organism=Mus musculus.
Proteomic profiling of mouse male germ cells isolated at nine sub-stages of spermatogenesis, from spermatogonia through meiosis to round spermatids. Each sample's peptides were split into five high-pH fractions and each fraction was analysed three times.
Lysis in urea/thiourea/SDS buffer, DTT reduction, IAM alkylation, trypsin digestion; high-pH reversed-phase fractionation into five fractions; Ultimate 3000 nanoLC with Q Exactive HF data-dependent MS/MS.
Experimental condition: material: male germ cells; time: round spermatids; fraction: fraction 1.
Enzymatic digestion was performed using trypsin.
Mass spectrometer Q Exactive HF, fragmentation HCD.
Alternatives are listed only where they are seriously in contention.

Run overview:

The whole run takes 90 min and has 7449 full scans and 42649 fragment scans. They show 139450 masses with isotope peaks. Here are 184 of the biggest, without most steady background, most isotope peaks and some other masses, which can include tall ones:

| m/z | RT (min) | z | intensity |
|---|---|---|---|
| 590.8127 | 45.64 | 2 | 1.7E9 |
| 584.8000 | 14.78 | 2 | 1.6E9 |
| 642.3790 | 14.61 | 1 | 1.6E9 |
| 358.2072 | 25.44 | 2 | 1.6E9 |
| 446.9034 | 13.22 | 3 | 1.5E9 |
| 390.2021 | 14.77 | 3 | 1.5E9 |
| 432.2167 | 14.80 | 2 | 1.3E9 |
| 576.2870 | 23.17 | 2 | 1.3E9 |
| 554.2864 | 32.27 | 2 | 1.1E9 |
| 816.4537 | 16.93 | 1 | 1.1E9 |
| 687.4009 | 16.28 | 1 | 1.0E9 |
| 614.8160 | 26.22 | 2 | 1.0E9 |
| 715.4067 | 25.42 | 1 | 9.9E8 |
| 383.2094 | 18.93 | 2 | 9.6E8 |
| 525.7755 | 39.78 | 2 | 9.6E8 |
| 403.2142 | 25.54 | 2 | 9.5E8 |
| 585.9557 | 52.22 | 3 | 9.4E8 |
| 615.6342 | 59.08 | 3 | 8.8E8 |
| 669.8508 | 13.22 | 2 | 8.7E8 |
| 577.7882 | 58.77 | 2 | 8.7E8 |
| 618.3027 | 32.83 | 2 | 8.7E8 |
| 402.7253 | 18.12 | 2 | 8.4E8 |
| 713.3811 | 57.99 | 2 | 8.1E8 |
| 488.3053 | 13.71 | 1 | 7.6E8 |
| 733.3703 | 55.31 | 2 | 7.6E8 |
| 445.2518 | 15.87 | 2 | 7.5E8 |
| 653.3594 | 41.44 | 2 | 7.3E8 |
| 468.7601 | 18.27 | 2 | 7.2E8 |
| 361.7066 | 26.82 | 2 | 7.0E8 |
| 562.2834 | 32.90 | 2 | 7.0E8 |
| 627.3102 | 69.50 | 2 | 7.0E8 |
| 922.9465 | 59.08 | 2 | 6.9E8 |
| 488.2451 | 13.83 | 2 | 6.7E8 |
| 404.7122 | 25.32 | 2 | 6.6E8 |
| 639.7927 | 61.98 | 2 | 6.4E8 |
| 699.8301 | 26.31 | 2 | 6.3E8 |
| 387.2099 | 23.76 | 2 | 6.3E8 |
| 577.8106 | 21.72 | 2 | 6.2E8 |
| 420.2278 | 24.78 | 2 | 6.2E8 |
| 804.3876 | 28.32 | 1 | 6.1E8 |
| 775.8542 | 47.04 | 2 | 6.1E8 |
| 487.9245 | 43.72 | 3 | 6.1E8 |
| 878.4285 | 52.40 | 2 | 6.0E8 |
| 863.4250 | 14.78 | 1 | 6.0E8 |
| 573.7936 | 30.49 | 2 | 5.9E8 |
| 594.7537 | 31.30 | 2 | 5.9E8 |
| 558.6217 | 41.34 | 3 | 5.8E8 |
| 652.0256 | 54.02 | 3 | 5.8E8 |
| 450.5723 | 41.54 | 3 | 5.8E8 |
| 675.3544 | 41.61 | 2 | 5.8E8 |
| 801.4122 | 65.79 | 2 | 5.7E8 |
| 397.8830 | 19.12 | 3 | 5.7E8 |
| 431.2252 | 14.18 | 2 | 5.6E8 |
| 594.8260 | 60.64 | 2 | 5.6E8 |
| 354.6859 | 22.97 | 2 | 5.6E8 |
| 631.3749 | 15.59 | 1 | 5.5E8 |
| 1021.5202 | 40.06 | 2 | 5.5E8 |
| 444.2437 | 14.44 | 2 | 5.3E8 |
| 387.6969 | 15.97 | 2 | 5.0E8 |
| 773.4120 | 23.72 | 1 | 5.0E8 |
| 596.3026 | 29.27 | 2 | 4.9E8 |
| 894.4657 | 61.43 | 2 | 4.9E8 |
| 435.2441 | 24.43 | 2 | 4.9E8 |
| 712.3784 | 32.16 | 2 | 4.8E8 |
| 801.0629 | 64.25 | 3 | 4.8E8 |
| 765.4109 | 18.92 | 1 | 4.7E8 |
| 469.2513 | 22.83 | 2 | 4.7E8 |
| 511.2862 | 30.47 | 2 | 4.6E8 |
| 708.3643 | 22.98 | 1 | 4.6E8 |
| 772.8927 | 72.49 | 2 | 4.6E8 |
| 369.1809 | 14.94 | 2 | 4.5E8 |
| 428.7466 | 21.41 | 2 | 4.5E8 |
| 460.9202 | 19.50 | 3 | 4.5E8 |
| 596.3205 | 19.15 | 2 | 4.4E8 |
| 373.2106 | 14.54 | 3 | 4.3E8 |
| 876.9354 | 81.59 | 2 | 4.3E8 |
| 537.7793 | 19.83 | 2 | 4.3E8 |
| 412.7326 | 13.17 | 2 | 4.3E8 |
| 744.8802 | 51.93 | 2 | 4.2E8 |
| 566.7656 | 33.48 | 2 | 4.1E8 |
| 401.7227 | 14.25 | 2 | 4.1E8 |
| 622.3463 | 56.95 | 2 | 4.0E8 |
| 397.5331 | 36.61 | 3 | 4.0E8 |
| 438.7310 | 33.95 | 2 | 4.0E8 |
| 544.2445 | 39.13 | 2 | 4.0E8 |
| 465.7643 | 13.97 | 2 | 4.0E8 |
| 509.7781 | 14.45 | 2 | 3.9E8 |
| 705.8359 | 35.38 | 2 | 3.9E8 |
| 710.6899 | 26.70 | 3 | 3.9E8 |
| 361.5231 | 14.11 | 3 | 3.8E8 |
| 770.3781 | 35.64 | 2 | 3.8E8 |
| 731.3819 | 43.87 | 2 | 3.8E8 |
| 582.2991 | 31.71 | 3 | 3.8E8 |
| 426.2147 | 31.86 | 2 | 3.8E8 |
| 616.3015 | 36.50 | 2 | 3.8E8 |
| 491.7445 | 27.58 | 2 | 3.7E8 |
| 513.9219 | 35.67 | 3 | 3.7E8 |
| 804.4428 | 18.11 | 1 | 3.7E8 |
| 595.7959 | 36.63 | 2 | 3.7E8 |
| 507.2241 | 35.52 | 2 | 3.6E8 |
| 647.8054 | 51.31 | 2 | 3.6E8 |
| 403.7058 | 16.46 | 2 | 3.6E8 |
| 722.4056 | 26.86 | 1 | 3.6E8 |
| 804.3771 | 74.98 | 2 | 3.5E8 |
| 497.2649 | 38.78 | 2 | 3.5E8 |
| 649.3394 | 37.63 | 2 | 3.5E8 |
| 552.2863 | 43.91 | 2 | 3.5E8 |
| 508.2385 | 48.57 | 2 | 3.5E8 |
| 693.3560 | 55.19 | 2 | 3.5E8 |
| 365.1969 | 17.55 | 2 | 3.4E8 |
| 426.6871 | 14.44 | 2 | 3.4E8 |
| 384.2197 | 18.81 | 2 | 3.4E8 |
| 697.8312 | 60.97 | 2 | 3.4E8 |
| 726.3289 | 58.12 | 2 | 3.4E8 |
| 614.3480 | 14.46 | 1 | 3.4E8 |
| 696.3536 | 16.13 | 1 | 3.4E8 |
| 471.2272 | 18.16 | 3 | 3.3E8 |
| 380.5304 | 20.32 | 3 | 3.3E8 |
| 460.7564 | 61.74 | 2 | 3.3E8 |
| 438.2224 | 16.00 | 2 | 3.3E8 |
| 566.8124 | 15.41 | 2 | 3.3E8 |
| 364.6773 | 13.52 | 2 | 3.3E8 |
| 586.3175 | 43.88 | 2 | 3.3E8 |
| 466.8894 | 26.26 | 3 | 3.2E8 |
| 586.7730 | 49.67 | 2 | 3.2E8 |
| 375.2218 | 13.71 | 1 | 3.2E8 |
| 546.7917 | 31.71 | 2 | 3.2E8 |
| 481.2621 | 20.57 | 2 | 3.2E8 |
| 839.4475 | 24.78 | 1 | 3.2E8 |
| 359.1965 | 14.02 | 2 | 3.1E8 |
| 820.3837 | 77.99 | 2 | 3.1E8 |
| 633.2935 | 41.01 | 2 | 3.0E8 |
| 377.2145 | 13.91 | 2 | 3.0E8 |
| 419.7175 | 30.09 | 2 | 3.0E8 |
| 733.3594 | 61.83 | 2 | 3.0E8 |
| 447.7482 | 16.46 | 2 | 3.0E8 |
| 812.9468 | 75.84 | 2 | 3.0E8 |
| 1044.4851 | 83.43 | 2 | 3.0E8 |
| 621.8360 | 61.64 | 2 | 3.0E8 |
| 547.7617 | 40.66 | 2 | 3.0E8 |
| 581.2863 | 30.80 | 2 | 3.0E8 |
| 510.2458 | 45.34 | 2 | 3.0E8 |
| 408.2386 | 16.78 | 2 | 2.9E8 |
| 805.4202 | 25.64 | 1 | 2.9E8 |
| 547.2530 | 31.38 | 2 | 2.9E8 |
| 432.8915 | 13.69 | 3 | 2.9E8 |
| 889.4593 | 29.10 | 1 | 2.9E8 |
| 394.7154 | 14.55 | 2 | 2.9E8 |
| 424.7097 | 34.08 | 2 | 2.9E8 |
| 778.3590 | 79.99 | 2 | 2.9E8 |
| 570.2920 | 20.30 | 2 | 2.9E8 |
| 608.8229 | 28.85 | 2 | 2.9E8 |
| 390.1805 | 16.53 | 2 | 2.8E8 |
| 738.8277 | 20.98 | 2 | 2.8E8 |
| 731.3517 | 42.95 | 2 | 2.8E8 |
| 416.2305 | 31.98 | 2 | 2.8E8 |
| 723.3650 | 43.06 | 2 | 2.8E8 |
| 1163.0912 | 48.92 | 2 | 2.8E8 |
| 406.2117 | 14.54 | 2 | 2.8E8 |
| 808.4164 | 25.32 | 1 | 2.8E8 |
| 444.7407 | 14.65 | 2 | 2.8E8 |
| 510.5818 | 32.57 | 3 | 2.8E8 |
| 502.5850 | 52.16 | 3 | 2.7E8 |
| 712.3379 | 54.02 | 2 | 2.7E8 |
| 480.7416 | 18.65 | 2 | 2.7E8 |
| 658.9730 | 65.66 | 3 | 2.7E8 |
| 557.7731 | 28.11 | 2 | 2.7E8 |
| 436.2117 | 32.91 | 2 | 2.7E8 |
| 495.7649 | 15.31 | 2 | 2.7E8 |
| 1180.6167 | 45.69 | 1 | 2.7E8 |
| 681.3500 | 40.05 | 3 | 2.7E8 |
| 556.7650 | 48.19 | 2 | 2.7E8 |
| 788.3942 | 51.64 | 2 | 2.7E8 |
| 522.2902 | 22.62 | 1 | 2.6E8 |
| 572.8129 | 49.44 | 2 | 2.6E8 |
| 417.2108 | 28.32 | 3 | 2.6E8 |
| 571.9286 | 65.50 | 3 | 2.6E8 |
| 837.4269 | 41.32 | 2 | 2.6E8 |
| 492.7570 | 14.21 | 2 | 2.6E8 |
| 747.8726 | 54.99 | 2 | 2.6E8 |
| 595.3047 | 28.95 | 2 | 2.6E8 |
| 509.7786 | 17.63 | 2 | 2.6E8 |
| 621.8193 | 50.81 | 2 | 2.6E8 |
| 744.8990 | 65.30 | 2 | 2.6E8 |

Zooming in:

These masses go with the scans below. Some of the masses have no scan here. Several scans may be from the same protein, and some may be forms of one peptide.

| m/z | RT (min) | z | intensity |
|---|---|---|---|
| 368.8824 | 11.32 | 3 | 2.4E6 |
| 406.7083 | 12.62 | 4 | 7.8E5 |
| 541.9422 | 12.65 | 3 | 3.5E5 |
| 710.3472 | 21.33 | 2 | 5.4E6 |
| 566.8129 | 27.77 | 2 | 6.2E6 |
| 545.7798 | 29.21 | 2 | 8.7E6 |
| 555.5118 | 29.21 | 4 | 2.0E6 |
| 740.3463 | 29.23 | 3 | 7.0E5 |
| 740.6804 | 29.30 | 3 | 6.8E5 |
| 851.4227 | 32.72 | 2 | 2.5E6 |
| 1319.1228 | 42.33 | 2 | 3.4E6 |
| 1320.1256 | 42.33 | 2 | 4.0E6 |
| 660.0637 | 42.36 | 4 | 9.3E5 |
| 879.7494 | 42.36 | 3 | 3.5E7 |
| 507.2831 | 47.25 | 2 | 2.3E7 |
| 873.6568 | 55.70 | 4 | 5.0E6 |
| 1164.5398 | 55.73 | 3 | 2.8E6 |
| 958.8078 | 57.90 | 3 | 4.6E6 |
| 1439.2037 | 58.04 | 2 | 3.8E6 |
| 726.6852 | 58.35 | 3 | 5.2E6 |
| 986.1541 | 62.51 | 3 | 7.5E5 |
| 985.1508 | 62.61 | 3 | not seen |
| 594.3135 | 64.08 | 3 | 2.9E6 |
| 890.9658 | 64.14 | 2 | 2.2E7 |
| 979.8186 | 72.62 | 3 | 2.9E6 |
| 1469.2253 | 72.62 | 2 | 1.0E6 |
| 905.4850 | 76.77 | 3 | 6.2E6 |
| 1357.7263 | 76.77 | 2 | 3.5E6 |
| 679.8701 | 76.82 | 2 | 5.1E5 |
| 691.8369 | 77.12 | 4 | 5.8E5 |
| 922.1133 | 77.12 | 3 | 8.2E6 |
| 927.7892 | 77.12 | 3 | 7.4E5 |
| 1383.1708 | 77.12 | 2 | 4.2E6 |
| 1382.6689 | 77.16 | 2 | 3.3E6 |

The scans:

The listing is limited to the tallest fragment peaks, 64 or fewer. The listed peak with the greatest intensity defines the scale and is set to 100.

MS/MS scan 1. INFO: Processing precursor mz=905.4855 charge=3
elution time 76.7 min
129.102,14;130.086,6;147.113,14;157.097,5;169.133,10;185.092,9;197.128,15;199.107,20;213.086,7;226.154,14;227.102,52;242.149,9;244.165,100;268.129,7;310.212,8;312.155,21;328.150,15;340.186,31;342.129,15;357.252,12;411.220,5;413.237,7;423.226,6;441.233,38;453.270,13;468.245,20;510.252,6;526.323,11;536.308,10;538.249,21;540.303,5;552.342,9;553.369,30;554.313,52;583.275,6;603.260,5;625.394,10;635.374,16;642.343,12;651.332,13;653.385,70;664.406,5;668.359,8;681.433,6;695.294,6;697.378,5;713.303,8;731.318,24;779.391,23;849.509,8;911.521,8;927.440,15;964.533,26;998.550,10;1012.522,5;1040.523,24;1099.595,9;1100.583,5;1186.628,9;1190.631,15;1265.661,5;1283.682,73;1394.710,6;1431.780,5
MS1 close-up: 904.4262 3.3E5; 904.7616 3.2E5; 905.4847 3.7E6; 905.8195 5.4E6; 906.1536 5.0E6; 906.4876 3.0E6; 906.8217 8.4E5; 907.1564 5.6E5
Identified fragments:
ion	m/z
y1 +K	147.11
y2 +P	244.17
y3 +I	357.25
y5 +PV	553.37
y6 +Q	681.43
y8 +TE	911.52
y9 +S	998.55
y10 +T	1099.60
y11 +S	1186.63
y12 +P	1283.68
y12^2	642.34
b2 +TP	199.11
b3 +E	328.15
b4 +L	441.23
b5 +I	554.31
b6 +V	653.39
b8 +PV	849.51
b9 +D	964.53
b11 +PE	1190.63
b13 +LQ	1431.78
y1-H2O	129.10
y1-NH3	130.09
y2-H2O	226.15
y6-NH3	664.41
y12-H2O	1265.66
y13-NH3	1394.71
b4-H2O	423.23
b5-H2O	536.31
b6-H2O	635.37
a4	413.24
a5	526.32
a6	625.39
internal-PS-CO	157.10
internal-VP-CO	169.13
internal-PS	185.09
internal-VP	197.13
internal-DP	213.09
internal-PE	227.10
internal-LQ	242.15
internal-IVP	310.21
internal-PVD	312.16
internal-PEL	340.19
internal-DPE	342.13
internal-PELI	453.27
internal-PELQ	468.25
internal-PVDPE	538.25
internal-PELIV	552.34
internal-PSTSTE	603.26
internal-PVDPEL	651.33
Assignment: TPELIVPVDPELQPSTSTEQPVIPK (confidence 0.99)

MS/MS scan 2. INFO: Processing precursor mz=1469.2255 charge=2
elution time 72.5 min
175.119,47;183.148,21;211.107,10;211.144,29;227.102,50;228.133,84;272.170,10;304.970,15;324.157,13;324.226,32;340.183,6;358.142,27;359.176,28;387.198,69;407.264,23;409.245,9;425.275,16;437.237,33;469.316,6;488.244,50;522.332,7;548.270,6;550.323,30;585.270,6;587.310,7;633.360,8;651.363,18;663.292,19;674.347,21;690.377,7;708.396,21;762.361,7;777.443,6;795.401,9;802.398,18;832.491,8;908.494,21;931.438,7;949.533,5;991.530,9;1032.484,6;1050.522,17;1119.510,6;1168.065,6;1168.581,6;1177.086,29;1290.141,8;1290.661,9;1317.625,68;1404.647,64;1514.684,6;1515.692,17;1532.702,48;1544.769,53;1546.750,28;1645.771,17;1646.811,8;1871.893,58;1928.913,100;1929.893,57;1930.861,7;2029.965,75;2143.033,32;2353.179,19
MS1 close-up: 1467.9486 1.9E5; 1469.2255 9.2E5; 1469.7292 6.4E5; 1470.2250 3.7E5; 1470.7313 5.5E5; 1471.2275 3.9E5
Identified fragments:
ion	m/z
y1 +R	175.12
y3 +PD	387.20
y4 +T	488.24
y5 +V	587.31
y6 +S	674.35
y7 +Q	802.40
y8 +E	931.44
y9 +T	1032.48
y10 +S	1119.51
y12 +PT	1317.63
y13 +S	1404.65
y14 +Q	1532.70
y15 +I	1645.77
y17 +PE	1871.89
y18 +G	1928.91
y19 +T	2029.97
y20 +L	2143.03
y22 +PL	2353.18
y22^2	1177.09
y24^2 +PE	1290.14
b2 +VQ	228.13
b3 +M	359.18
b5 +PE	585.27
b7 +PL	795.40
b8 +L	908.49
y14-H2O	1514.68
y14-NH3	1515.69
y22-NH3^2	1168.58
b2-NH3	211.11
b9-H2O	991.53
internal-PL-CO	183.15
internal-PL	211.14
internal-PE	227.10
internal-PLL	324.23
internal-EPL	340.18
internal-MPE	358.14
internal-PLLT	425.28
internal-PEPL	437.24
internal-PEPLL	550.32
Assignment: VQMPEPLLTGPEIQSPTSTEQSVTPDR (confidence 0.99)

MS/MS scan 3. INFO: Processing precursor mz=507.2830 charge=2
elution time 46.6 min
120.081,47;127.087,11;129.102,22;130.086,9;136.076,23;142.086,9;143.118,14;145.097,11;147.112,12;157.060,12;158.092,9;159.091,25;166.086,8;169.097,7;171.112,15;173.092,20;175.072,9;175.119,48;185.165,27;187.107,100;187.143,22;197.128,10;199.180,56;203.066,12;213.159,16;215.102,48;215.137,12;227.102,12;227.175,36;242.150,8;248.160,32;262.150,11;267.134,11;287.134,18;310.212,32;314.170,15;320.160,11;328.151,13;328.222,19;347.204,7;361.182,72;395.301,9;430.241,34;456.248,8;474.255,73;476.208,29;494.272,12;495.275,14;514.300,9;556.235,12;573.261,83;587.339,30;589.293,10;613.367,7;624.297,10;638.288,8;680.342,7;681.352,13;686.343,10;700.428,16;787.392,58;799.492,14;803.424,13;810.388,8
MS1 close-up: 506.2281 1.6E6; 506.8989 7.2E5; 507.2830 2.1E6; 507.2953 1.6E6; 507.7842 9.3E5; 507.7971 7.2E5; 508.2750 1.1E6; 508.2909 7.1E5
Identified fragments:
ion	m/z
y1 +R	175.12
y4 +PLE	514.30
y5 +V	613.37
b2 +TA	173.09
y1-NH3	158.09
y2-NH3	287.13
a2	145.10
Assignment: TALDVPLER (confidence 0.90)
Likely also present: DVVILPETK (2+), giving y1 147.11, b2 215.10, y2 248.16, b3 314.17, y4 474.26, y5 587.34, y6 700.43, y7 799.49

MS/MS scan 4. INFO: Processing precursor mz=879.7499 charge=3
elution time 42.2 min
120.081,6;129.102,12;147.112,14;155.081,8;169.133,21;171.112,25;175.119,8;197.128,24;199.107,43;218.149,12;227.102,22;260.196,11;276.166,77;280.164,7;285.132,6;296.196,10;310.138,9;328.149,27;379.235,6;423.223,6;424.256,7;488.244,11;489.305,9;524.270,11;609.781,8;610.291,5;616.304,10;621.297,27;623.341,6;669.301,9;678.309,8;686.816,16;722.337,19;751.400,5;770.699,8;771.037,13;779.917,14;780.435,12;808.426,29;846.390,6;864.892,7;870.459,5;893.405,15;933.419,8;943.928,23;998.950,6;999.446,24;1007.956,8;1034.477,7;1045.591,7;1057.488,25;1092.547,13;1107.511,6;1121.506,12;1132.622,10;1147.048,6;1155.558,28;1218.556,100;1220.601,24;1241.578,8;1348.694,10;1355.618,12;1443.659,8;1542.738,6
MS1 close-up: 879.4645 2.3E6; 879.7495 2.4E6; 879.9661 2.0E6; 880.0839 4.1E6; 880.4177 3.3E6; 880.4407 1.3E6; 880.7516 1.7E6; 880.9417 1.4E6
Identified fragments:
ion	m/z
y1 +R	175.12
y2 +T	276.17
y4 +PD	488.24
y5 +Q	616.30
y7 +TE	846.39
y8 +S	933.42
y9 +T	1034.48
y10 +S	1121.51
y11 +P	1218.56
y11^2	609.78
y12 +H	1355.62
y12^2	678.31
y15^2 +PEF	864.89
y16^2 +G	893.41
y17^2 +T	943.93
y18^2 +Q	1007.96
y19^2 +V	1057.49
y21^2 +PV	1155.56
y21^3	770.70
b2 +TP	199.11
b3 +E	328.15
b5 +PV	524.27
b6 +V	623.34
b7 +Q	751.40
y12-H2O^2	669.30
y18-H2O^2	998.95
y18-NH3^2	999.45
y21-NH3^2	1147.05
b3-H2O	310.14
a2	171.11
internal-GP	155.08
internal-PV-CO	169.13
internal-PV	197.13
internal-PE	227.10
internal-FH	285.13
internal-PVV	296.20
internal-PEPV	423.22
internal-PVVQ	424.26
imm F	120.08
y21^3 iso1	771.04
Assignment: TPEPVVQTGPEFHPSTSTEQPDTR (confidence 0.99)

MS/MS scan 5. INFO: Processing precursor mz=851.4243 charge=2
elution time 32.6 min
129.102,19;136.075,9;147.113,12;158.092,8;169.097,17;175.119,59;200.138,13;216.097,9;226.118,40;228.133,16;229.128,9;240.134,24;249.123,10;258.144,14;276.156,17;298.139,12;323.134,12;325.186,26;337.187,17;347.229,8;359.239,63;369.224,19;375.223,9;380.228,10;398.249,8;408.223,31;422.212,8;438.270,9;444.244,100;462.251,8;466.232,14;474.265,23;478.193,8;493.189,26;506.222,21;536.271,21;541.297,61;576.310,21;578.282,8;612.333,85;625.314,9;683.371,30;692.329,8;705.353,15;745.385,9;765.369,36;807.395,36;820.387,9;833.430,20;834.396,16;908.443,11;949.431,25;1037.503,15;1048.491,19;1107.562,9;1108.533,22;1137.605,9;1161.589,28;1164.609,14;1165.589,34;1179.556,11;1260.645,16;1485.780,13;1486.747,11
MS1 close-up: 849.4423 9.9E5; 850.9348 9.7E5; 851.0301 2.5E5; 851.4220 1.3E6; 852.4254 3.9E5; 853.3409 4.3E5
Identified fragments:
ion	m/z
y1 +R	175.12
y7	692.33
y8 +Q	820.39
y9 +E	949.43
y10 +V	1048.49
y11 +L	1161.59
y12 +V	1260.65
y14 +PQ(deam)	1486.75
b2 +SQ	216.10
y1-NH3	158.09
Assignment: SQPQ(deam)VLVEQSQSASGR (confidence 0.50) / SQPQVLVEQSQSASGR as its M+1 isotope (confidence 0.25)

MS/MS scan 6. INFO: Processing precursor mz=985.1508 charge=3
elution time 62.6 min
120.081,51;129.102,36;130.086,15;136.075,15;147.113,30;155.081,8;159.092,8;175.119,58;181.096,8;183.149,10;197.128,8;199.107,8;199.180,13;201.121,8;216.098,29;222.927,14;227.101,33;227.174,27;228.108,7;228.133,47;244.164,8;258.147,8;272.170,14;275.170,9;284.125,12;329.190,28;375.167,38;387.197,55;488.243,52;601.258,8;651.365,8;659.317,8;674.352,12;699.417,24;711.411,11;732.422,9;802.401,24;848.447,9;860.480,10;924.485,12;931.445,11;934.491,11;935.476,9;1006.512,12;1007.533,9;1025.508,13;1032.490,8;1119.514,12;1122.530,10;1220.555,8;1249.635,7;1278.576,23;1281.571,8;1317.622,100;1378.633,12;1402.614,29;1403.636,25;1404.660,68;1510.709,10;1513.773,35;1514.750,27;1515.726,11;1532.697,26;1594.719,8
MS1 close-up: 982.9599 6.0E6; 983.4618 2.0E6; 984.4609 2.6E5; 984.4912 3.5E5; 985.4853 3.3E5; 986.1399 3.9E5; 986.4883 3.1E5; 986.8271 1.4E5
Compared with scan 2, the neutral mass is about 15.99 Da heavier. The peaks in common include that scan's y6, y7, y8, y9, y10, y12, y13 and y14. Moved by the same mass: scan 2's b3 to 375.17, b5 to 601.26, b8 to 924.49.
Identified fragments:
ion	m/z
y1 +R	175.12
y3 +PD	387.20
y4 +T	488.24
y6 +SV	674.35
y7 +Q	802.40
y8 +E	931.45
y9 +T	1032.49
y10 +S	1119.51
y11 +T	1220.56
y12 +P	1317.62
y12^2	659.32
y13 +S	1404.66
y14 +Q	1532.70
b2 +VQ	228.13
b3 +M(ox)	375.17
b5 +PE	601.26
b8 +PLL	924.49
b9 +T	1025.51
b8-CH4SO	860.48
b9-H2O	1007.53
internal-GP	155.08
internal-PT-H2O	181.10
internal-PT	199.11
internal-LL-CO	199.18
internal-VT	201.12
internal-QS	216.10
internal-PE	227.10
internal-LL	227.17
internal-GPE	284.13
internal-PEPLLT	651.37
Assignment: VQM(ox)PEPLLTGPEIQSPTSTEQSVTPDR (confidence 0.99)

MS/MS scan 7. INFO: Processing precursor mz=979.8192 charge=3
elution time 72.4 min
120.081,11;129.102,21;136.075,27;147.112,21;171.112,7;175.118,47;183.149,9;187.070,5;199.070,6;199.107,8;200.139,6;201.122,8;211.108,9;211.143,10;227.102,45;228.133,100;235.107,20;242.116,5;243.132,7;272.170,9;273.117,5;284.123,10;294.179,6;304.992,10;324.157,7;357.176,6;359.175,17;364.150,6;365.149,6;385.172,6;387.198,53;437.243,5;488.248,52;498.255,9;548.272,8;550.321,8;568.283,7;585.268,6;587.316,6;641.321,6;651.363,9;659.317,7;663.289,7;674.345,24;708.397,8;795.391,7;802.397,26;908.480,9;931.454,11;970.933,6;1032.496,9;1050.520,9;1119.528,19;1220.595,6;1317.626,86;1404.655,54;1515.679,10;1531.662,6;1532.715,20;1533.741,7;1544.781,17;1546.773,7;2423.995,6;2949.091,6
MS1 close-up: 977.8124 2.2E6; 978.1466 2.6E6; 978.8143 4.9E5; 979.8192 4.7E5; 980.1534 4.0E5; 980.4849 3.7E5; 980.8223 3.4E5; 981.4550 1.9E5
The same neutral mass as scan 2, in a different charge state and at about the same time. The peaks in common include scan 2's y6, y7, y8, y9, y10, y12, y13 and y14.
Identified fragments:
ion	m/z
y1 +R	175.12
y3 +PD	387.20
y4 +T	488.25
y5 +V	587.32
y6 +S	674.35
y7 +Q	802.40
y8 +E	931.45
y9 +T	1032.50
y10 +S	1119.53
y12 +PT	1317.63
y12^2	659.32
y13 +S	1404.66
y14 +Q	1532.72
b2 +VQ	228.13
b3 +M	359.18
b5 +PE	585.27
b8 +PLL	908.48
y2-NH3	273.12
y14-NH3	1515.68
b2-NH3	211.11
a2	200.14
internal-PT-CO	171.11
internal-PL-CO	183.15
internal-PT	199.11
internal-VT	201.12
internal-PL	211.14
internal-PE	227.10
internal-EI	243.13
internal-GPE	284.12
internal-PEP	324.16
internal-TGPE	385.17
internal-PEPLL	550.32
Assignment: VQMPEPLLTGPEIQSPTSTEQSVTPDR (confidence 0.99)

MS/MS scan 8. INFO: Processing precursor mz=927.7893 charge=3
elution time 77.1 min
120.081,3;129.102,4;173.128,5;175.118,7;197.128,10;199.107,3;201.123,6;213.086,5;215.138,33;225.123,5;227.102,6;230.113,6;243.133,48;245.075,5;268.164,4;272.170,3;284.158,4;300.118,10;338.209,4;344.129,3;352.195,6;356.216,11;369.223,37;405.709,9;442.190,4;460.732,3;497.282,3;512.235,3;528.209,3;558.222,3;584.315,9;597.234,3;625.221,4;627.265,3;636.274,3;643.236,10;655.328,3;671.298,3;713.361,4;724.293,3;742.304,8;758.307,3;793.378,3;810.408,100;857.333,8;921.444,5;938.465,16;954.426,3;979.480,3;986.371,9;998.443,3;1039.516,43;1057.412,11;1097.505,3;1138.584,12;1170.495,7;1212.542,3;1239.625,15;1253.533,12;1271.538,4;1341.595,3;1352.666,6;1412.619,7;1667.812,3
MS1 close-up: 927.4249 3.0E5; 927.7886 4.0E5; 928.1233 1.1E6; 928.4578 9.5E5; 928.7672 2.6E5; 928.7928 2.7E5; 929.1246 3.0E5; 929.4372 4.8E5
Identified fragments:
ion	m/z
y1 +R	175.12
y2 +P	272.17
y3 +P	369.22
y4 +Q	497.28
y5 +S	584.32
y6 +E	713.36
y7 +P	810.41
y7^2	405.71
y8 +Q	938.47
y9 +T	1039.52
y10 +V	1138.58
y11 +T	1239.63
y15	1667.81
b2 +EI	243.13
b3 +I	356.22
b6 +PDS	655.33
y3-NH3	352.20
y7-NH3	793.38
y8-H2O^2	460.73
b2-H2O	225.12
b3-H2O	338.21
a2	215.14
precursor-H2O^3	921.44
internal-TV-CO	173.13
internal-PE-CO	199.11
internal-TV	201.12
internal-PD	213.09
internal-PE	227.10
internal-TQ	230.11
internal-DE	245.08
internal-PDS	300.12
internal-QPES	442.19
Assignment: EIIPDSPM(ox)DVDEALTVTQPESQPPR as its M+1 isotope (confidence 0.90)

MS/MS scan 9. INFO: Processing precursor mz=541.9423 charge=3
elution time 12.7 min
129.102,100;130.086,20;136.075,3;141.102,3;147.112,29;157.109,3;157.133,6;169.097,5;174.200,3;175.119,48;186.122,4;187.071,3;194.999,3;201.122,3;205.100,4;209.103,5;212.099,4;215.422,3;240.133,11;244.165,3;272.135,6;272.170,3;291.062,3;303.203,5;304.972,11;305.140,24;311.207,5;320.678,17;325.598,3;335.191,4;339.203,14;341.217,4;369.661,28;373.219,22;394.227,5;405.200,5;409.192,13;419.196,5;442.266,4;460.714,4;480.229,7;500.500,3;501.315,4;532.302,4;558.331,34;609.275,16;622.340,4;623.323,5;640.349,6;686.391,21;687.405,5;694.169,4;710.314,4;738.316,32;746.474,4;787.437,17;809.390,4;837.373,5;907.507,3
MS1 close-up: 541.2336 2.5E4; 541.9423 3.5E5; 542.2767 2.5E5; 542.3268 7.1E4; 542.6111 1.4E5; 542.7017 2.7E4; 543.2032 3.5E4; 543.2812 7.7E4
Identified fragments:
ion	m/z
y1 +R	175.12
y3 +PT	373.22
y4 +K	501.32
y5 +G	558.33
y6 +Q	686.39
y7 +T	787.44
y7^2	394.23
b2 +RD	272.14
b3 +H	409.19
b3^2	205.10
b4 +A	480.23
b5 +E	609.28
b5^2	305.14
b6 +E	738.32
b6^2	369.66
b7 +V	837.37
b7^2	419.20
y1-H2O	157.11
y6-NH3^2	335.19
b8-H2O^2	460.71
a7	809.39
internal-GK	186.12
internal-VT	201.12
internal-HA	209.10
Assignment: RDHAEEVTQGKPTR (confidence 0.99)

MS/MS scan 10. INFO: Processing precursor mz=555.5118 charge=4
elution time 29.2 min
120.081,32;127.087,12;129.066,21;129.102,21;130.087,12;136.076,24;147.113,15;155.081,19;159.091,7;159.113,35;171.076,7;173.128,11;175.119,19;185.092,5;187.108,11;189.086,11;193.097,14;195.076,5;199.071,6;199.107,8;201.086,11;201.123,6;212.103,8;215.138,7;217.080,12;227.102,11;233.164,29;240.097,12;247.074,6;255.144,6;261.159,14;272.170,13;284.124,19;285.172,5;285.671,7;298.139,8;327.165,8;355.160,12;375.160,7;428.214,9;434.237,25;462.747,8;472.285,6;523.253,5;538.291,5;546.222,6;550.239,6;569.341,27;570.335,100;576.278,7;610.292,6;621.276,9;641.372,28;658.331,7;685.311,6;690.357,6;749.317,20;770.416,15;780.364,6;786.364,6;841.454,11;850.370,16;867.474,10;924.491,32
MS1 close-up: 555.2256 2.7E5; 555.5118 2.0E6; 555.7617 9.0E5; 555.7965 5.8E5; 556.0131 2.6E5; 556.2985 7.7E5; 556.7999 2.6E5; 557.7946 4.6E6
Identified fragments:
ion	m/z
y1 +R	175.12
y2 +P	272.17
y4 +SL	472.29
y5 +P	569.34
y5^2	285.17
y8 +GSQ	841.45
y12^2	658.33
y19^4	523.25
b11^2	621.28
y2-NH3	255.14
b2-H2O	240.10
Assignment: EQSETSELHEAHGSQPSLPR (confidence 0.90)

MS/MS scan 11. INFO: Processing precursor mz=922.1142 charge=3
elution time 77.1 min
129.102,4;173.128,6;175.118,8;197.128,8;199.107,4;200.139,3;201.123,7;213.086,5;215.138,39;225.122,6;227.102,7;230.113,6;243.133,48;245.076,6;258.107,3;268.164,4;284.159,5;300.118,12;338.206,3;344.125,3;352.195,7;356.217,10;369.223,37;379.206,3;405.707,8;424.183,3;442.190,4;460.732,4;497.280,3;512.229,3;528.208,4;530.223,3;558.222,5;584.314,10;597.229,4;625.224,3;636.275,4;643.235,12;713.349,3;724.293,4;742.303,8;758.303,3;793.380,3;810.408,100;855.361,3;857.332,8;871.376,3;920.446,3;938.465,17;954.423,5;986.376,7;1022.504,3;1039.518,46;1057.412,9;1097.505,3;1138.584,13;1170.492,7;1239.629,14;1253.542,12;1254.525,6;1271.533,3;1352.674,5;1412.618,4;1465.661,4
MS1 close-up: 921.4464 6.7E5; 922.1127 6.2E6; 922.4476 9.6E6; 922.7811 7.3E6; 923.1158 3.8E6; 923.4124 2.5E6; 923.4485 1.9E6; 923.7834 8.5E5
Identified fragments:
ion	m/z
y1 +R	175.12
y3 +PP	369.22
y4 +Q	497.28
y5 +S	584.31
y6 +E	713.35
y7 +P	810.41
y7^2	405.71
y8 +Q	938.47
y9 +T	1039.52
y10 +V	1138.58
y11 +T	1239.63
b2 +EI	243.13
b3 +I	356.22
b10	1097.51
b13 +DEA	1412.62
y3-NH3	352.20
y7-NH3	793.38
y8-H2O^2	460.73
b2-H2O	225.12
b3-H2O	338.21
a2	215.14
internal-TV-CO	173.13
internal-PE-CO	199.11
internal-TV	201.12
internal-PD	213.09
internal-PE	227.10
internal-TQ	230.11
internal-DE	245.08
internal-PDS	300.12
internal-PMD	344.13
internal-QPES	442.19
internal-PDSPM	528.21
internal-PMDVD	558.22
internal-PDSPMD	643.24
Assignment: EIIPDSPMDVDEALTVTQPESQPPR (confidence 0.99)

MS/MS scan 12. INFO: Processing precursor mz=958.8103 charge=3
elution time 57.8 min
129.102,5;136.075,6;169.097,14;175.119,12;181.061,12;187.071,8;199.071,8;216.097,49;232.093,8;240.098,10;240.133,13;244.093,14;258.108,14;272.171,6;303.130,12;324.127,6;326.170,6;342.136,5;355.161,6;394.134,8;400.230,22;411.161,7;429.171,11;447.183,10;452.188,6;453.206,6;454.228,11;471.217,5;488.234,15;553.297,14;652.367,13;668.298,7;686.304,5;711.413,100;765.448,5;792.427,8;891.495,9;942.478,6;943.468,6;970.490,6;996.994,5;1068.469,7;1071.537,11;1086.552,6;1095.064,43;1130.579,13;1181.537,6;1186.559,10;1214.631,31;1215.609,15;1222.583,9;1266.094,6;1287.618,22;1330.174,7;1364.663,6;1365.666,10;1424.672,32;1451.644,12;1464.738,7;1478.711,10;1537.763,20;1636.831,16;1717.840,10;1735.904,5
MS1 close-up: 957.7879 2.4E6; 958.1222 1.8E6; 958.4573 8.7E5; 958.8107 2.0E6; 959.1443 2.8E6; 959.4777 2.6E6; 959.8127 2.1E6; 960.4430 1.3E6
Identified fragments:
ion	m/z
y1 +R	175.12
y3 +PQ	400.23
y6 +PTL	711.41
y9 +SGD	970.49
y10 +T	1071.54
y11 +D	1186.56
y12 +T	1287.62
y13 +H	1424.67
y14 +I	1537.76
y15 +V	1636.83
y16 +V	1735.90
y18^2 +EQ	996.99
y20^2 +PV	1095.06
y21^2 +A	1130.58
y23^2 +PA	1214.63
y26^2 +SGS	1330.17
b2 +SQ	216.10
b3 +S	303.13
b5 +GS	447.18
b8 +PAA	686.30
y20-NH3^2	1086.55
b2-NH3	199.07
b4-H2O	342.14
b5-H2O	429.17
b8-H2O	668.30
internal-PA	169.10
internal-SGS	232.09
internal-EQ-H2O	240.10
internal-PAA	240.13
internal-EQ	258.11
internal-PVE	326.17
internal-PVEQ	454.23
internal-PVEQV	553.30
internal-PVEQVV	652.37
Assignment: SQSGSPAAPVEQVVIHTDTSGDPTLPQR (confidence 0.99)

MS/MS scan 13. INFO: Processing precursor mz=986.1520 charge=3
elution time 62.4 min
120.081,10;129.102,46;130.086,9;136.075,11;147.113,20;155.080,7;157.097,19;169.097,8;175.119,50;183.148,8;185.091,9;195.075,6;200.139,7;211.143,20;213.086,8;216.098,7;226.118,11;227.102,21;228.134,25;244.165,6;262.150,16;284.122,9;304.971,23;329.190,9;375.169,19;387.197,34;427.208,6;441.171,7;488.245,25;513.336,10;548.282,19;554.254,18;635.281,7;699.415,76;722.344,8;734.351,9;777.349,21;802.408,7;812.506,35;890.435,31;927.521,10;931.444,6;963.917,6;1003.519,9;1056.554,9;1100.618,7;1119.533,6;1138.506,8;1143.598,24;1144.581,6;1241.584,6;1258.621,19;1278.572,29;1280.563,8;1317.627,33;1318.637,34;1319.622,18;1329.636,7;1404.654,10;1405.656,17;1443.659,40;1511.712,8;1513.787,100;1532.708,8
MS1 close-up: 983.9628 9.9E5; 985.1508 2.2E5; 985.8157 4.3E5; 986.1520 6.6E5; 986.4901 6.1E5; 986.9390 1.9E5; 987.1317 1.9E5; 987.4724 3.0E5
Identified fragments:
ion	m/z
y1 +R	175.12
y3 +PD	387.20
y4 +T	488.25
y7 +QSV	802.41
y8 +E	931.44
y10 +ST	1119.53
y12 +PT	1317.63
y13 +S	1404.65
y14 +Q	1532.71
b2 +VQ	228.13
b3 +M(ox)	375.17
a2	200.14
internal-GPE	284.12
y12 iso1	1318.64
y13 iso1	1405.66
Assignment: VQM(ox)PEPLLTGPEIQSPTSTEQSVTPDR as its M+3 isotope (confidence 0.90)

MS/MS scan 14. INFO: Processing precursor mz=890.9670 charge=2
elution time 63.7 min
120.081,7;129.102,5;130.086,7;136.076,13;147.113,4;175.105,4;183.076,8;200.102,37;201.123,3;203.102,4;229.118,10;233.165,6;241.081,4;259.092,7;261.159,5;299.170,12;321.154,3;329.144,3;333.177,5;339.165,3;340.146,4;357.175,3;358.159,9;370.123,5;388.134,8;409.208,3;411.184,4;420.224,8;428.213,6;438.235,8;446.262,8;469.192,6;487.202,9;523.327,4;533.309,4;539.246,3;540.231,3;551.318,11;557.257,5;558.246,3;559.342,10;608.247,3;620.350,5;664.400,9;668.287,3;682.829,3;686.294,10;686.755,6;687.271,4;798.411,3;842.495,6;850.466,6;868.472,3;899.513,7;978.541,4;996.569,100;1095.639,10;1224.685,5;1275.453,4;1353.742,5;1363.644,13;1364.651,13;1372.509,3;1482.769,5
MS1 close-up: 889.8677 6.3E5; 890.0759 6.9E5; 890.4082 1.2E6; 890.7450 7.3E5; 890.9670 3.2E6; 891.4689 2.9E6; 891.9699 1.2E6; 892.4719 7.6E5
Identified fragments:
ion	m/z
y1 +K	147.11
y3 +GE	333.18
y4 +L	446.26
y5 +I	559.34
y8 +PSV	842.50
y9 +G	899.51
y10 +P	996.57
y11 +V	1095.64
y12 +E	1224.69
y14 +EE	1482.77
b2 +AQ	200.10
b3 +V	299.17
b4 +E	428.21
b5 +E	557.26
b6 +E	686.29
y1-H2O	129.10
y1-NH3	130.09
b2-NH3	183.08
b4-NH3	411.18
b5-H2O	539.25
b5-NH3	540.23
b6-H2O	668.29
internal-VE-CO	201.12
internal-VE	229.12
internal-EE-H2O	241.08
internal-EE	259.09
internal-PGPS	339.17
internal-QVE	357.18
internal-VEE	358.16
internal-EEE-H2O	370.12
internal-EEE	388.13
internal-PGPSV	438.24
internal-VEEE	487.20
internal-PGPSVI	551.32
Assignment: AQVEEEVPGPSVILGEK (confidence 0.99)

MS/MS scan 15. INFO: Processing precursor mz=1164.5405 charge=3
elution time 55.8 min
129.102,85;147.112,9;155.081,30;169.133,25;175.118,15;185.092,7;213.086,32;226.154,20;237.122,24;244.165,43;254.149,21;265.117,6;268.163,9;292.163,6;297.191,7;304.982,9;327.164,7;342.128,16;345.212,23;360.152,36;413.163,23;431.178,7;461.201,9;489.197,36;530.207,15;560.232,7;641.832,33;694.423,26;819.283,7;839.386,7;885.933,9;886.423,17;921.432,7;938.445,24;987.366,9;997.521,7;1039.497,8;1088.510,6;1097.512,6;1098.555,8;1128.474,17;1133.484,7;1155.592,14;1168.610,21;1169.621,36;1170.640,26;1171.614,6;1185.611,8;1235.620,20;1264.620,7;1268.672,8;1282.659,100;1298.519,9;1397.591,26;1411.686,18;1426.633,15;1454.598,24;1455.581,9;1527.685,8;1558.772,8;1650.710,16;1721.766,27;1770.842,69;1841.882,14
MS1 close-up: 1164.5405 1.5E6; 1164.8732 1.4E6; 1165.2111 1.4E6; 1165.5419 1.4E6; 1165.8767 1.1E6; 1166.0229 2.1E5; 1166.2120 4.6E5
Identified fragments:
ion	m/z
y1 +K	147.11
y2 +P	244.17
y3 +T	345.21
y6 +HLV	694.42
y9 +STD	997.52
y11 +ST	1185.61
y12 +P	1282.66
y12^2	641.83
y13 +E	1411.69
y14 +F	1558.77
y16 +PD	1770.84
y16^2	885.93
y17 +A	1841.88
b2 +TY	265.12
b11	1298.52
b12 +V	1397.59
b13 +G	1454.60
b15 +PV	1650.71
b16 +A	1721.77
y1-H2O	129.10
y2-H2O	226.15
y20-NH3^2	1039.50
a2	237.12
internal-GP	155.08
internal-PS	185.09
internal-PD	213.09
internal-VGP	254.15
internal-PVA	268.16
internal-YK	292.16
internal-PDF	360.15
internal-FEPS	461.20
internal-PDFE	489.20
internal-PSTED	530.21
Assignment: TYKPSTEDC(cam)ESVGPVAPDFEPSTSTDHLVTPK (confidence 0.90)

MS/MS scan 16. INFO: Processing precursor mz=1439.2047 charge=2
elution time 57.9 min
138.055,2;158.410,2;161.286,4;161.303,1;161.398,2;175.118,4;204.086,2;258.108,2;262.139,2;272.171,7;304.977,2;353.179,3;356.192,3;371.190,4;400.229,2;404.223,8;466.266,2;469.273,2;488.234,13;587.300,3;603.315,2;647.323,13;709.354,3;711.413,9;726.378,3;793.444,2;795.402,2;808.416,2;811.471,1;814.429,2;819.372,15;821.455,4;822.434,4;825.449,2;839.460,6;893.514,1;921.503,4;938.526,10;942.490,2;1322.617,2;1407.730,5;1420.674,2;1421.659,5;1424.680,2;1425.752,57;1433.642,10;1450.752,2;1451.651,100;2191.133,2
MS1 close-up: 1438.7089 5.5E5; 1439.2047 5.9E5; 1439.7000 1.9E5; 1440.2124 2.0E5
Identified fragments:
ion	m/z
y1 +R	175.12
y3 +PQ	400.23
y6 +PTL	711.41
y13	1424.68
b15	1450.75
Assignment: SQSGSPAAPVEQVVIHTDTSGDPTLPQR as its M+3 isotope (confidence 0.15) / SQSGSPAAPVEQ(deam)VVIHTDTSGDPTLPQR as its M+2 isotope (confidence 0.15) / SQ(deam)SGSPAAPVEQVVIHTDTSGDPTLPQR as its M+2 isotope (confidence 0.10)

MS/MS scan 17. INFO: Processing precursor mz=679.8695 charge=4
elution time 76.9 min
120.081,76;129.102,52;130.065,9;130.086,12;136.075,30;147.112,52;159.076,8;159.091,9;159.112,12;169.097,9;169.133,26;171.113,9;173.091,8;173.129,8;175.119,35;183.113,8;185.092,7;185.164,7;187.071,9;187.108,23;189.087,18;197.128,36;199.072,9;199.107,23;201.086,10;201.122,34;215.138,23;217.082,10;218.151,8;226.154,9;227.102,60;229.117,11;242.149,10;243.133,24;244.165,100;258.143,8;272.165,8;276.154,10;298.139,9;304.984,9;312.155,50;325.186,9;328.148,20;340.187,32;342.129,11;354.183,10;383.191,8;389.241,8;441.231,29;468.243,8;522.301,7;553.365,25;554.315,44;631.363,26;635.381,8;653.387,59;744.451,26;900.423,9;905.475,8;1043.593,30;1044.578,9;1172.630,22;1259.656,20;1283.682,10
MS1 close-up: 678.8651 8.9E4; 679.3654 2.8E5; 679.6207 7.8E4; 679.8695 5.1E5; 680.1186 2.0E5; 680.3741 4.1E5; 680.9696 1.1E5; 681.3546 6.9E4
Identified fragments:
ion	m/z
y1 +K	147.11
y2 +P	244.17
y5 +PVI	553.37
y12	1283.68
b2 +TP	199.11
b3 +E	328.15
b4 +L	441.23
b5 +I	554.32
b6 +V	653.39
y1-H2O	129.10
y1-NH3	130.09
y2-H2O	226.15
b6-H2O	635.38
b11-H2O	1172.63
a2	171.11
internal-PVD	312.16
internal-QPV	325.19
internal-PEL	340.19
internal-DPE	342.13
internal-PELQ	468.24
Assignment: TPELIVPVDPELQPSTSTEQPVIPK as its M+2 isotope (confidence 0.90)

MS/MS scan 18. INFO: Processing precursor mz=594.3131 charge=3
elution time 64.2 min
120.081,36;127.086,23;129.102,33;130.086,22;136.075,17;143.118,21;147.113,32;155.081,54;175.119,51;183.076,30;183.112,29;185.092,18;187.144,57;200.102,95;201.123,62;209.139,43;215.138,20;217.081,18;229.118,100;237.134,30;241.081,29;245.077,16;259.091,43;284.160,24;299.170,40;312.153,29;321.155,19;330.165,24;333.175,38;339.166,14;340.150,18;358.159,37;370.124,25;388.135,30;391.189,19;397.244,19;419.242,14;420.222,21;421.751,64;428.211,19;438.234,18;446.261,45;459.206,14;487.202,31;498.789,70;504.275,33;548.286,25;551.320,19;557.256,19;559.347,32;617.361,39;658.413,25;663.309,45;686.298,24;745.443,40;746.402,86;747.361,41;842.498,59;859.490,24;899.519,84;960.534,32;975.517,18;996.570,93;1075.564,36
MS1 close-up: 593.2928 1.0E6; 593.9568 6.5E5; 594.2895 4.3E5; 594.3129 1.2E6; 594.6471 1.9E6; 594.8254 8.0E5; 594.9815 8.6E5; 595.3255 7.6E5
The same neutral mass as scan 14, at another charge and at about the same time. The peaks in common include scan 14's b6, y1, y3, y4, y5, y8, y9 and y10.
Identified fragments:
ion	m/z
y1 +K	147.11
y3 +GE	333.18
y4 +L	446.26
y5 +I	559.35
y6 +V	658.41
y7 +S	745.44
y8 +P	842.50
y8^2	421.75
y9 +G	899.52
y10 +P	996.57
y10^2	498.79
b2 +AQ	200.10
b3 +V	299.17
b4 +E	428.21
b5 +E	557.26
b6 +E	686.30
y1-H2O	129.10
y1-NH3	130.09
b2-NH3	183.08
internal-PSV	284.16
internal-PGPS	339.17
internal-VEE-H2O	340.15
internal-VEE	358.16
internal-EEE-H2O	370.12
internal-EEE	388.14
internal-PSVI	397.24
internal-PGPSV	438.23
internal-VEEE	487.20
internal-PGPSVI	551.32
Assignment: AQVEEEVPGPSVILGEK (confidence 0.99)
Likely also present: IDTIEIITDR (2+), giving y1 175.12, b2 229.12, b3 330.17, y4 504.28, y5 617.36, y6 746.40, y7 859.49, y8 960.53, y9 1075.56

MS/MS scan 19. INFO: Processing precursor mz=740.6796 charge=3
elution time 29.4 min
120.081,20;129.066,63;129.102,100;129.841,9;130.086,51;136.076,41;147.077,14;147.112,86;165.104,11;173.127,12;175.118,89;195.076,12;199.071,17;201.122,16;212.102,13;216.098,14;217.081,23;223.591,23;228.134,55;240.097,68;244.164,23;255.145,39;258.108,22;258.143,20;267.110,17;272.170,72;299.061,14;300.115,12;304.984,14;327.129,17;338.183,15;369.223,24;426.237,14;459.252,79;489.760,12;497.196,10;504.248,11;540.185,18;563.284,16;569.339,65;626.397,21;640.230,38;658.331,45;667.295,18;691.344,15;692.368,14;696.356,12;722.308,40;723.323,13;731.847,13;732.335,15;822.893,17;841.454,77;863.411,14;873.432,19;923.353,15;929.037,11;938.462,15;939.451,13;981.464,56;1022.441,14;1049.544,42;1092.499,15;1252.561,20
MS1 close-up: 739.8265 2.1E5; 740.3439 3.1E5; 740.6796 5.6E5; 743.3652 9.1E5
Identified fragments:
ion	m/z
y1 +R	175.12
y2 +P	272.17
y5 +PSL	569.34
y8 +GSQ	841.45
y9^2 +H	489.76
y10 +A	1049.54
y12^2 +HE	658.33
y15^2 +SEL	822.89
y16^2 +T	873.43
y18^2 +SE	981.46
b2 +EQ	258.11
y2-NH3	255.15
y4-NH3^2	228.13
b2-H2O	240.10
b3-H2O	327.13
Assignment: EQSETSELHEAHGSQPSLPR as its M+1 isotope (confidence 0.99)

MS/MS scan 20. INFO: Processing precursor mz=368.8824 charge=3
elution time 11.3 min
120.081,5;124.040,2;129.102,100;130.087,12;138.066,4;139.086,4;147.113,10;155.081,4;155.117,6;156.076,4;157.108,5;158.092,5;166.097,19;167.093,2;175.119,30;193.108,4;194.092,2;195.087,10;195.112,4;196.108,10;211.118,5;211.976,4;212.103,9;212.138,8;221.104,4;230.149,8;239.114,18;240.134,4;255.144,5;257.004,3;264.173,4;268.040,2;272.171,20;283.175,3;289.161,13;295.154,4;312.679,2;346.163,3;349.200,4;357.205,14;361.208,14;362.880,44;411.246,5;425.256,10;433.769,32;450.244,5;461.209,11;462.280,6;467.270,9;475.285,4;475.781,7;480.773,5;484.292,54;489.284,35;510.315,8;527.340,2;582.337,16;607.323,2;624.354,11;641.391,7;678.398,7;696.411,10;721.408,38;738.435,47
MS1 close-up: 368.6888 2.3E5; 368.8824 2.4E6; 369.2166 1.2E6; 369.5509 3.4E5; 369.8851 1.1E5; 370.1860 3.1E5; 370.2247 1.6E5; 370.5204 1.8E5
Identified fragments:
ion	m/z
y1 +R	175.12
y2 +P	272.17
y4 +VR	527.34
y4^2	264.17
y6 +PN	738.44
y7^2 +K	433.77
y8^2 +T	484.29
b2 +HT	239.11
y1-H2O	157.11
y1-NH3	158.09
y2-NH3	255.14
y3-NH3	411.25
y4-NH3	510.32
y5-NH3	624.35
y5-NH3^2	312.68
y6-NH3	721.41
y6-NH3^2	361.21
y7-NH3^2	425.26
y8-H2O^2	475.29
y8-NH3^2	475.78
b2-H2O	221.10
b3-H2O	349.20
a2	211.12
precursor-H2O^3	362.88
internal-PN	212.10
internal-TK-H2O	212.14
internal-TK	230.15
internal-PNVR	467.27
Assignment: HTKPNVRPR (confidence 0.99)

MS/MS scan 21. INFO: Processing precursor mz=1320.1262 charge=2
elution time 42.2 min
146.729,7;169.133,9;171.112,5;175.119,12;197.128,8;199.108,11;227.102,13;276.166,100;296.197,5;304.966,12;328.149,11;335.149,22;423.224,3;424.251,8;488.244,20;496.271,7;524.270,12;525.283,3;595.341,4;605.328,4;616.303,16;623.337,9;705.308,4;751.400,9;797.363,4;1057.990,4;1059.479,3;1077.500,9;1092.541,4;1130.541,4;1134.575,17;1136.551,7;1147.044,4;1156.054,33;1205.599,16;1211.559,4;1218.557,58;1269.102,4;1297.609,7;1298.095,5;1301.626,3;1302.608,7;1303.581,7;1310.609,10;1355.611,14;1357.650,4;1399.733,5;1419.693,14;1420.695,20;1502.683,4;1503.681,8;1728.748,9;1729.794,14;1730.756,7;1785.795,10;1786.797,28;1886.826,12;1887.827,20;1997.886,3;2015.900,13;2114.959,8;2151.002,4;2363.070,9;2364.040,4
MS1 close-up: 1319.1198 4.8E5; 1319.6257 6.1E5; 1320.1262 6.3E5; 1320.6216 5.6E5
Identified fragments:
ion	m/z
y1 +R	175.12
y2 +T	276.17
y4 +PD	488.24
y5 +Q	616.30
y11	1218.56
y12 +H	1355.61
y13 +F	1502.68
y16 +GPE	1785.80
y17 +T	1886.83
b2 +TP	199.11
b3 +E	328.15
b5 +PV	524.27
b6 +V	623.34
b7 +Q	751.40
b13	1419.69
y18-NH3	1997.89
y21-NH3^2	1147.04
y22-NH3^2	1211.56
b6-H2O	605.33
a2	171.11
a5	496.27
a6	595.34
precursor-NH3^2	1310.61
internal-PV-CO	169.13
internal-PV	197.13
internal-PE	227.10
internal-PVV	296.20
internal-PEPV	423.22
internal-PVVQ	424.25
b13 iso1	1420.70
y13 iso1	1503.68
y16 iso1	1786.80
y17 iso1	1887.83
Assignment: TPEPVVQTGPEFHPSTSTEQPDTR as its M+2 isotope (confidence 0.60) / TPEPVVQ(deam)TGPEFHPSTSTEQPDTR as its M+1 isotope (confidence 0.40)

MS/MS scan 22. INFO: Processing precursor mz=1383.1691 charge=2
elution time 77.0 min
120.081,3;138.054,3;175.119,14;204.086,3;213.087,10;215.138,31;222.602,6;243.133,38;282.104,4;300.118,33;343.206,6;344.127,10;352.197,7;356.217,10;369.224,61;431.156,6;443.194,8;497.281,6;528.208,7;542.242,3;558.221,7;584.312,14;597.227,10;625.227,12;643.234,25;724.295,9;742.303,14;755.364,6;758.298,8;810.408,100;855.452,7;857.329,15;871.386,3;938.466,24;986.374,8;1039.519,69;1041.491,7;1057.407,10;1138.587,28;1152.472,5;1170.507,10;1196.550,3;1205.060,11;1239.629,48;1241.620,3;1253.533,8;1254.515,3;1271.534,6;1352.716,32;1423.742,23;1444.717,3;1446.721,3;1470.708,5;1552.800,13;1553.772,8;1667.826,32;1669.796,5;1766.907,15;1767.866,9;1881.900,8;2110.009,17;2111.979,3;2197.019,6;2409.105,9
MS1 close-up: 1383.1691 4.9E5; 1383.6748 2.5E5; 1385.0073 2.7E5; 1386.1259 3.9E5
Identified fragments:
ion	m/z
y1 +R	175.12
y3 +PP	369.22
y4 +Q	497.28
y5 +S	584.31
y7 +PE	810.41
y8 +Q	938.47
y9 +T	1039.52
y10 +V	1138.59
y11 +T	1239.63
y12 +L	1352.72
y13 +A	1423.74
y14 +E	1552.80
y15 +D	1667.83
y16 +V	1766.91
y17 +D	1881.90
y19 +PM	2110.01
y20 +S	2197.02
y22 +PD	2409.11
y22^2	1205.06
b2 +EI	243.13
b3 +I	356.22
y3-NH3	352.20
y22-NH3^2	1196.55
a2	215.14
internal-PD	213.09
internal-PDS	300.12
internal-PMD	344.13
internal-DSPM	431.16
internal-PMDV	443.19
internal-PDSPM	528.21
internal-PMDVD	558.22
internal-PDSPMD	643.23
Assignment: EIIPDSPMDVDEALTVTQPESQPPR as its M+1 isotope (confidence 0.99)

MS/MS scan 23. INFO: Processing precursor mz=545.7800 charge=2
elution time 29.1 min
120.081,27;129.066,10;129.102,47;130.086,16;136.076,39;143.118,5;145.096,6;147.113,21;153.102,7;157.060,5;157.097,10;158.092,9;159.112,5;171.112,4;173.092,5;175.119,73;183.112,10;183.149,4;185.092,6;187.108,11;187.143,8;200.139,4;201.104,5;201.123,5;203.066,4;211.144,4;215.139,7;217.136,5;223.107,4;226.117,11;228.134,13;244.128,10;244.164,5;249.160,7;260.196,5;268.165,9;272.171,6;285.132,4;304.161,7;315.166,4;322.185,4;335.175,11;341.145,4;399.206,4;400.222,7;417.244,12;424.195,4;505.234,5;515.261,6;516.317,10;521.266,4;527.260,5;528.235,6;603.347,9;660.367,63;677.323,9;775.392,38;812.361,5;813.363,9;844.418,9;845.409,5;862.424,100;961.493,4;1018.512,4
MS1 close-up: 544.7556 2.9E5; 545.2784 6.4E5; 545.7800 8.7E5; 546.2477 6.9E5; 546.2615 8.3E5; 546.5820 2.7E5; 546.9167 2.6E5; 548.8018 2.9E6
Identified fragments:
ion	m/z
y1 +R	175.12
y2 +E	304.16
y3 +L	417.24
y4 +V	516.32
y5 +S	603.35
y6 +G	660.37
y7 +D	775.39
y8 +S	862.42
y9 +V	961.49
y10 +G	1018.51
b2 +AG	129.07
b3 +V	228.13
b4 +S	315.17
y1-NH3	158.09
y3-NH3	400.22
y8-H2O	844.42
a3	200.14
internal-GV-CO	129.10
internal-GV	157.10
internal-VS-CO	159.11
internal-VS	187.11
internal-SD	203.07
internal-GVS-H2O	226.12
internal-GVS	244.13
Assignment: AGVSDGSVLER as its M+1 isotope (confidence 0.99)

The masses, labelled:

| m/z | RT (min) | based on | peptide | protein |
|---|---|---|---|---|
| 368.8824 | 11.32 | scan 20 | HTKPNVRPR | Mdc1 |
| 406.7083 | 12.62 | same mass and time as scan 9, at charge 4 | RDHAEEVTQGKPTR | Mdc1 |
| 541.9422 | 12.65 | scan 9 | RDHAEEVTQGKPTR | Mdc1 |
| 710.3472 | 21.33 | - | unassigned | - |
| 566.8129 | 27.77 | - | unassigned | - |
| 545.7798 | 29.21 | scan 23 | AGVSDGSVLER as its M+1 isotope | Mdc1 |
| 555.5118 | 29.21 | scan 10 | EQSETSELHEAHGSQPSLPR | Mdc1 |
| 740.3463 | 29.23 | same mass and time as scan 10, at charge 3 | EQSETSELHEAHGSQPSLPR | Mdc1 |
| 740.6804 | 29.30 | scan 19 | EQSETSELHEAHGSQPSLPR as its M+1 isotope | Mdc1 |
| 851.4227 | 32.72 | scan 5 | SQPQ(deam)VLVEQSQSASGR (only a guess) | Mdc1, if the peptide is right |
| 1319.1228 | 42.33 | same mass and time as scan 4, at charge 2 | TPEPVVQTGPEFHPSTSTEQPDTR | Mdc1 |
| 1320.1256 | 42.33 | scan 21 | TPEPVVQTGPEFHPSTSTEQPDTR as its M+2 isotope (uncertain) | Mdc1 |
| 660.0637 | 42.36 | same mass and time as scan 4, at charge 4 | TPEPVVQTGPEFHPSTSTEQPDTR | Mdc1 |
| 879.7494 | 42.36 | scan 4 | TPEPVVQTGPEFHPSTSTEQPDTR | Mdc1 |
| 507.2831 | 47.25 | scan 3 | TALDVPLER | Mdc1 |
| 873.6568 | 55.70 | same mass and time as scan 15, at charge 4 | TYKPSTEDC(cam)ESVGPVAPDFEPSTSTDHLVTPK | Mdc1 |
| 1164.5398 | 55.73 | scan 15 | TYKPSTEDC(cam)ESVGPVAPDFEPSTSTDHLVTPK | Mdc1 |
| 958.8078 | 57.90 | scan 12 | SQSGSPAAPVEQVVIHTDTSGDPTLPQR | Mdc1 |
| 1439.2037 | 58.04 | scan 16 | SQSGSPAAPVEQVVIHTDTSGDPTLPQR as its M+3 isotope (only a guess) | Mdc1, if the peptide is right |
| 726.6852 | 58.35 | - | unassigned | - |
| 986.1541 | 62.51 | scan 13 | VQM(ox)PEPLLTGPEIQSPTSTEQSVTPDR as its M+3 isotope | Mdc1 |
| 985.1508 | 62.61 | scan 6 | VQM(ox)PEPLLTGPEIQSPTSTEQSVTPDR | Mdc1 |
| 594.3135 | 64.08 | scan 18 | AQVEEEVPGPSVILGEK | Mdc1 |
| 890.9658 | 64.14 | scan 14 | AQVEEEVPGPSVILGEK | Mdc1 |
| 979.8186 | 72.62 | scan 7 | VQMPEPLLTGPEIQSPTSTEQSVTPDR | Mdc1 |
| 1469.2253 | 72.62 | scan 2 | VQMPEPLLTGPEIQSPTSTEQSVTPDR | Mdc1 |
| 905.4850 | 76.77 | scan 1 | TPELIVPVDPELQPSTSTEQPVIPK | Mdc1 |
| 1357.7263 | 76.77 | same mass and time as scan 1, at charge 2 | TPELIVPVDPELQPSTSTEQPVIPK | Mdc1 |
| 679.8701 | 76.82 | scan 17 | TPELIVPVDPELQPSTSTEQPVIPK as its M+2 isotope | Mdc1 |
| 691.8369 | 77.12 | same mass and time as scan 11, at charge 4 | EIIPDSPMDVDEALTVTQPESQPPR | Mdc1 |
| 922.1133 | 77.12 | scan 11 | EIIPDSPMDVDEALTVTQPESQPPR | Mdc1 |
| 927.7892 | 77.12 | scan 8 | EIIPDSPM(ox)DVDEALTVTQPESQPPR as its M+1 isotope | Mdc1 |
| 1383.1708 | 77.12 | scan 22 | EIIPDSPMDVDEALTVTQPESQPPR as its M+1 isotope | Mdc1 |
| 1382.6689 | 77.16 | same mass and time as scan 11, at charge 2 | EIIPDSPMDVDEALTVTQPESQPPR | Mdc1 |

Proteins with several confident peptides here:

- Scans 1, 2, 3, 4, 6, 7, 8, 9, 10, 11, 12, 13, 14, 15, 17, 18, 19, 20, 21, 22 and 23: 12 peptides of Mediator of DNA damage checkpoint protein 1 (Mdc1, Q5PSV9). These scans cover residues 280-290, 368-376, 456-480, 513-529, 591-618, 719-738, 1001-1009, 1056-1080, 1090-1116, 1252-1275, 1323-1354 and 1486-1499 of its 1707 residues. Scans 5 and 16 may belong here too.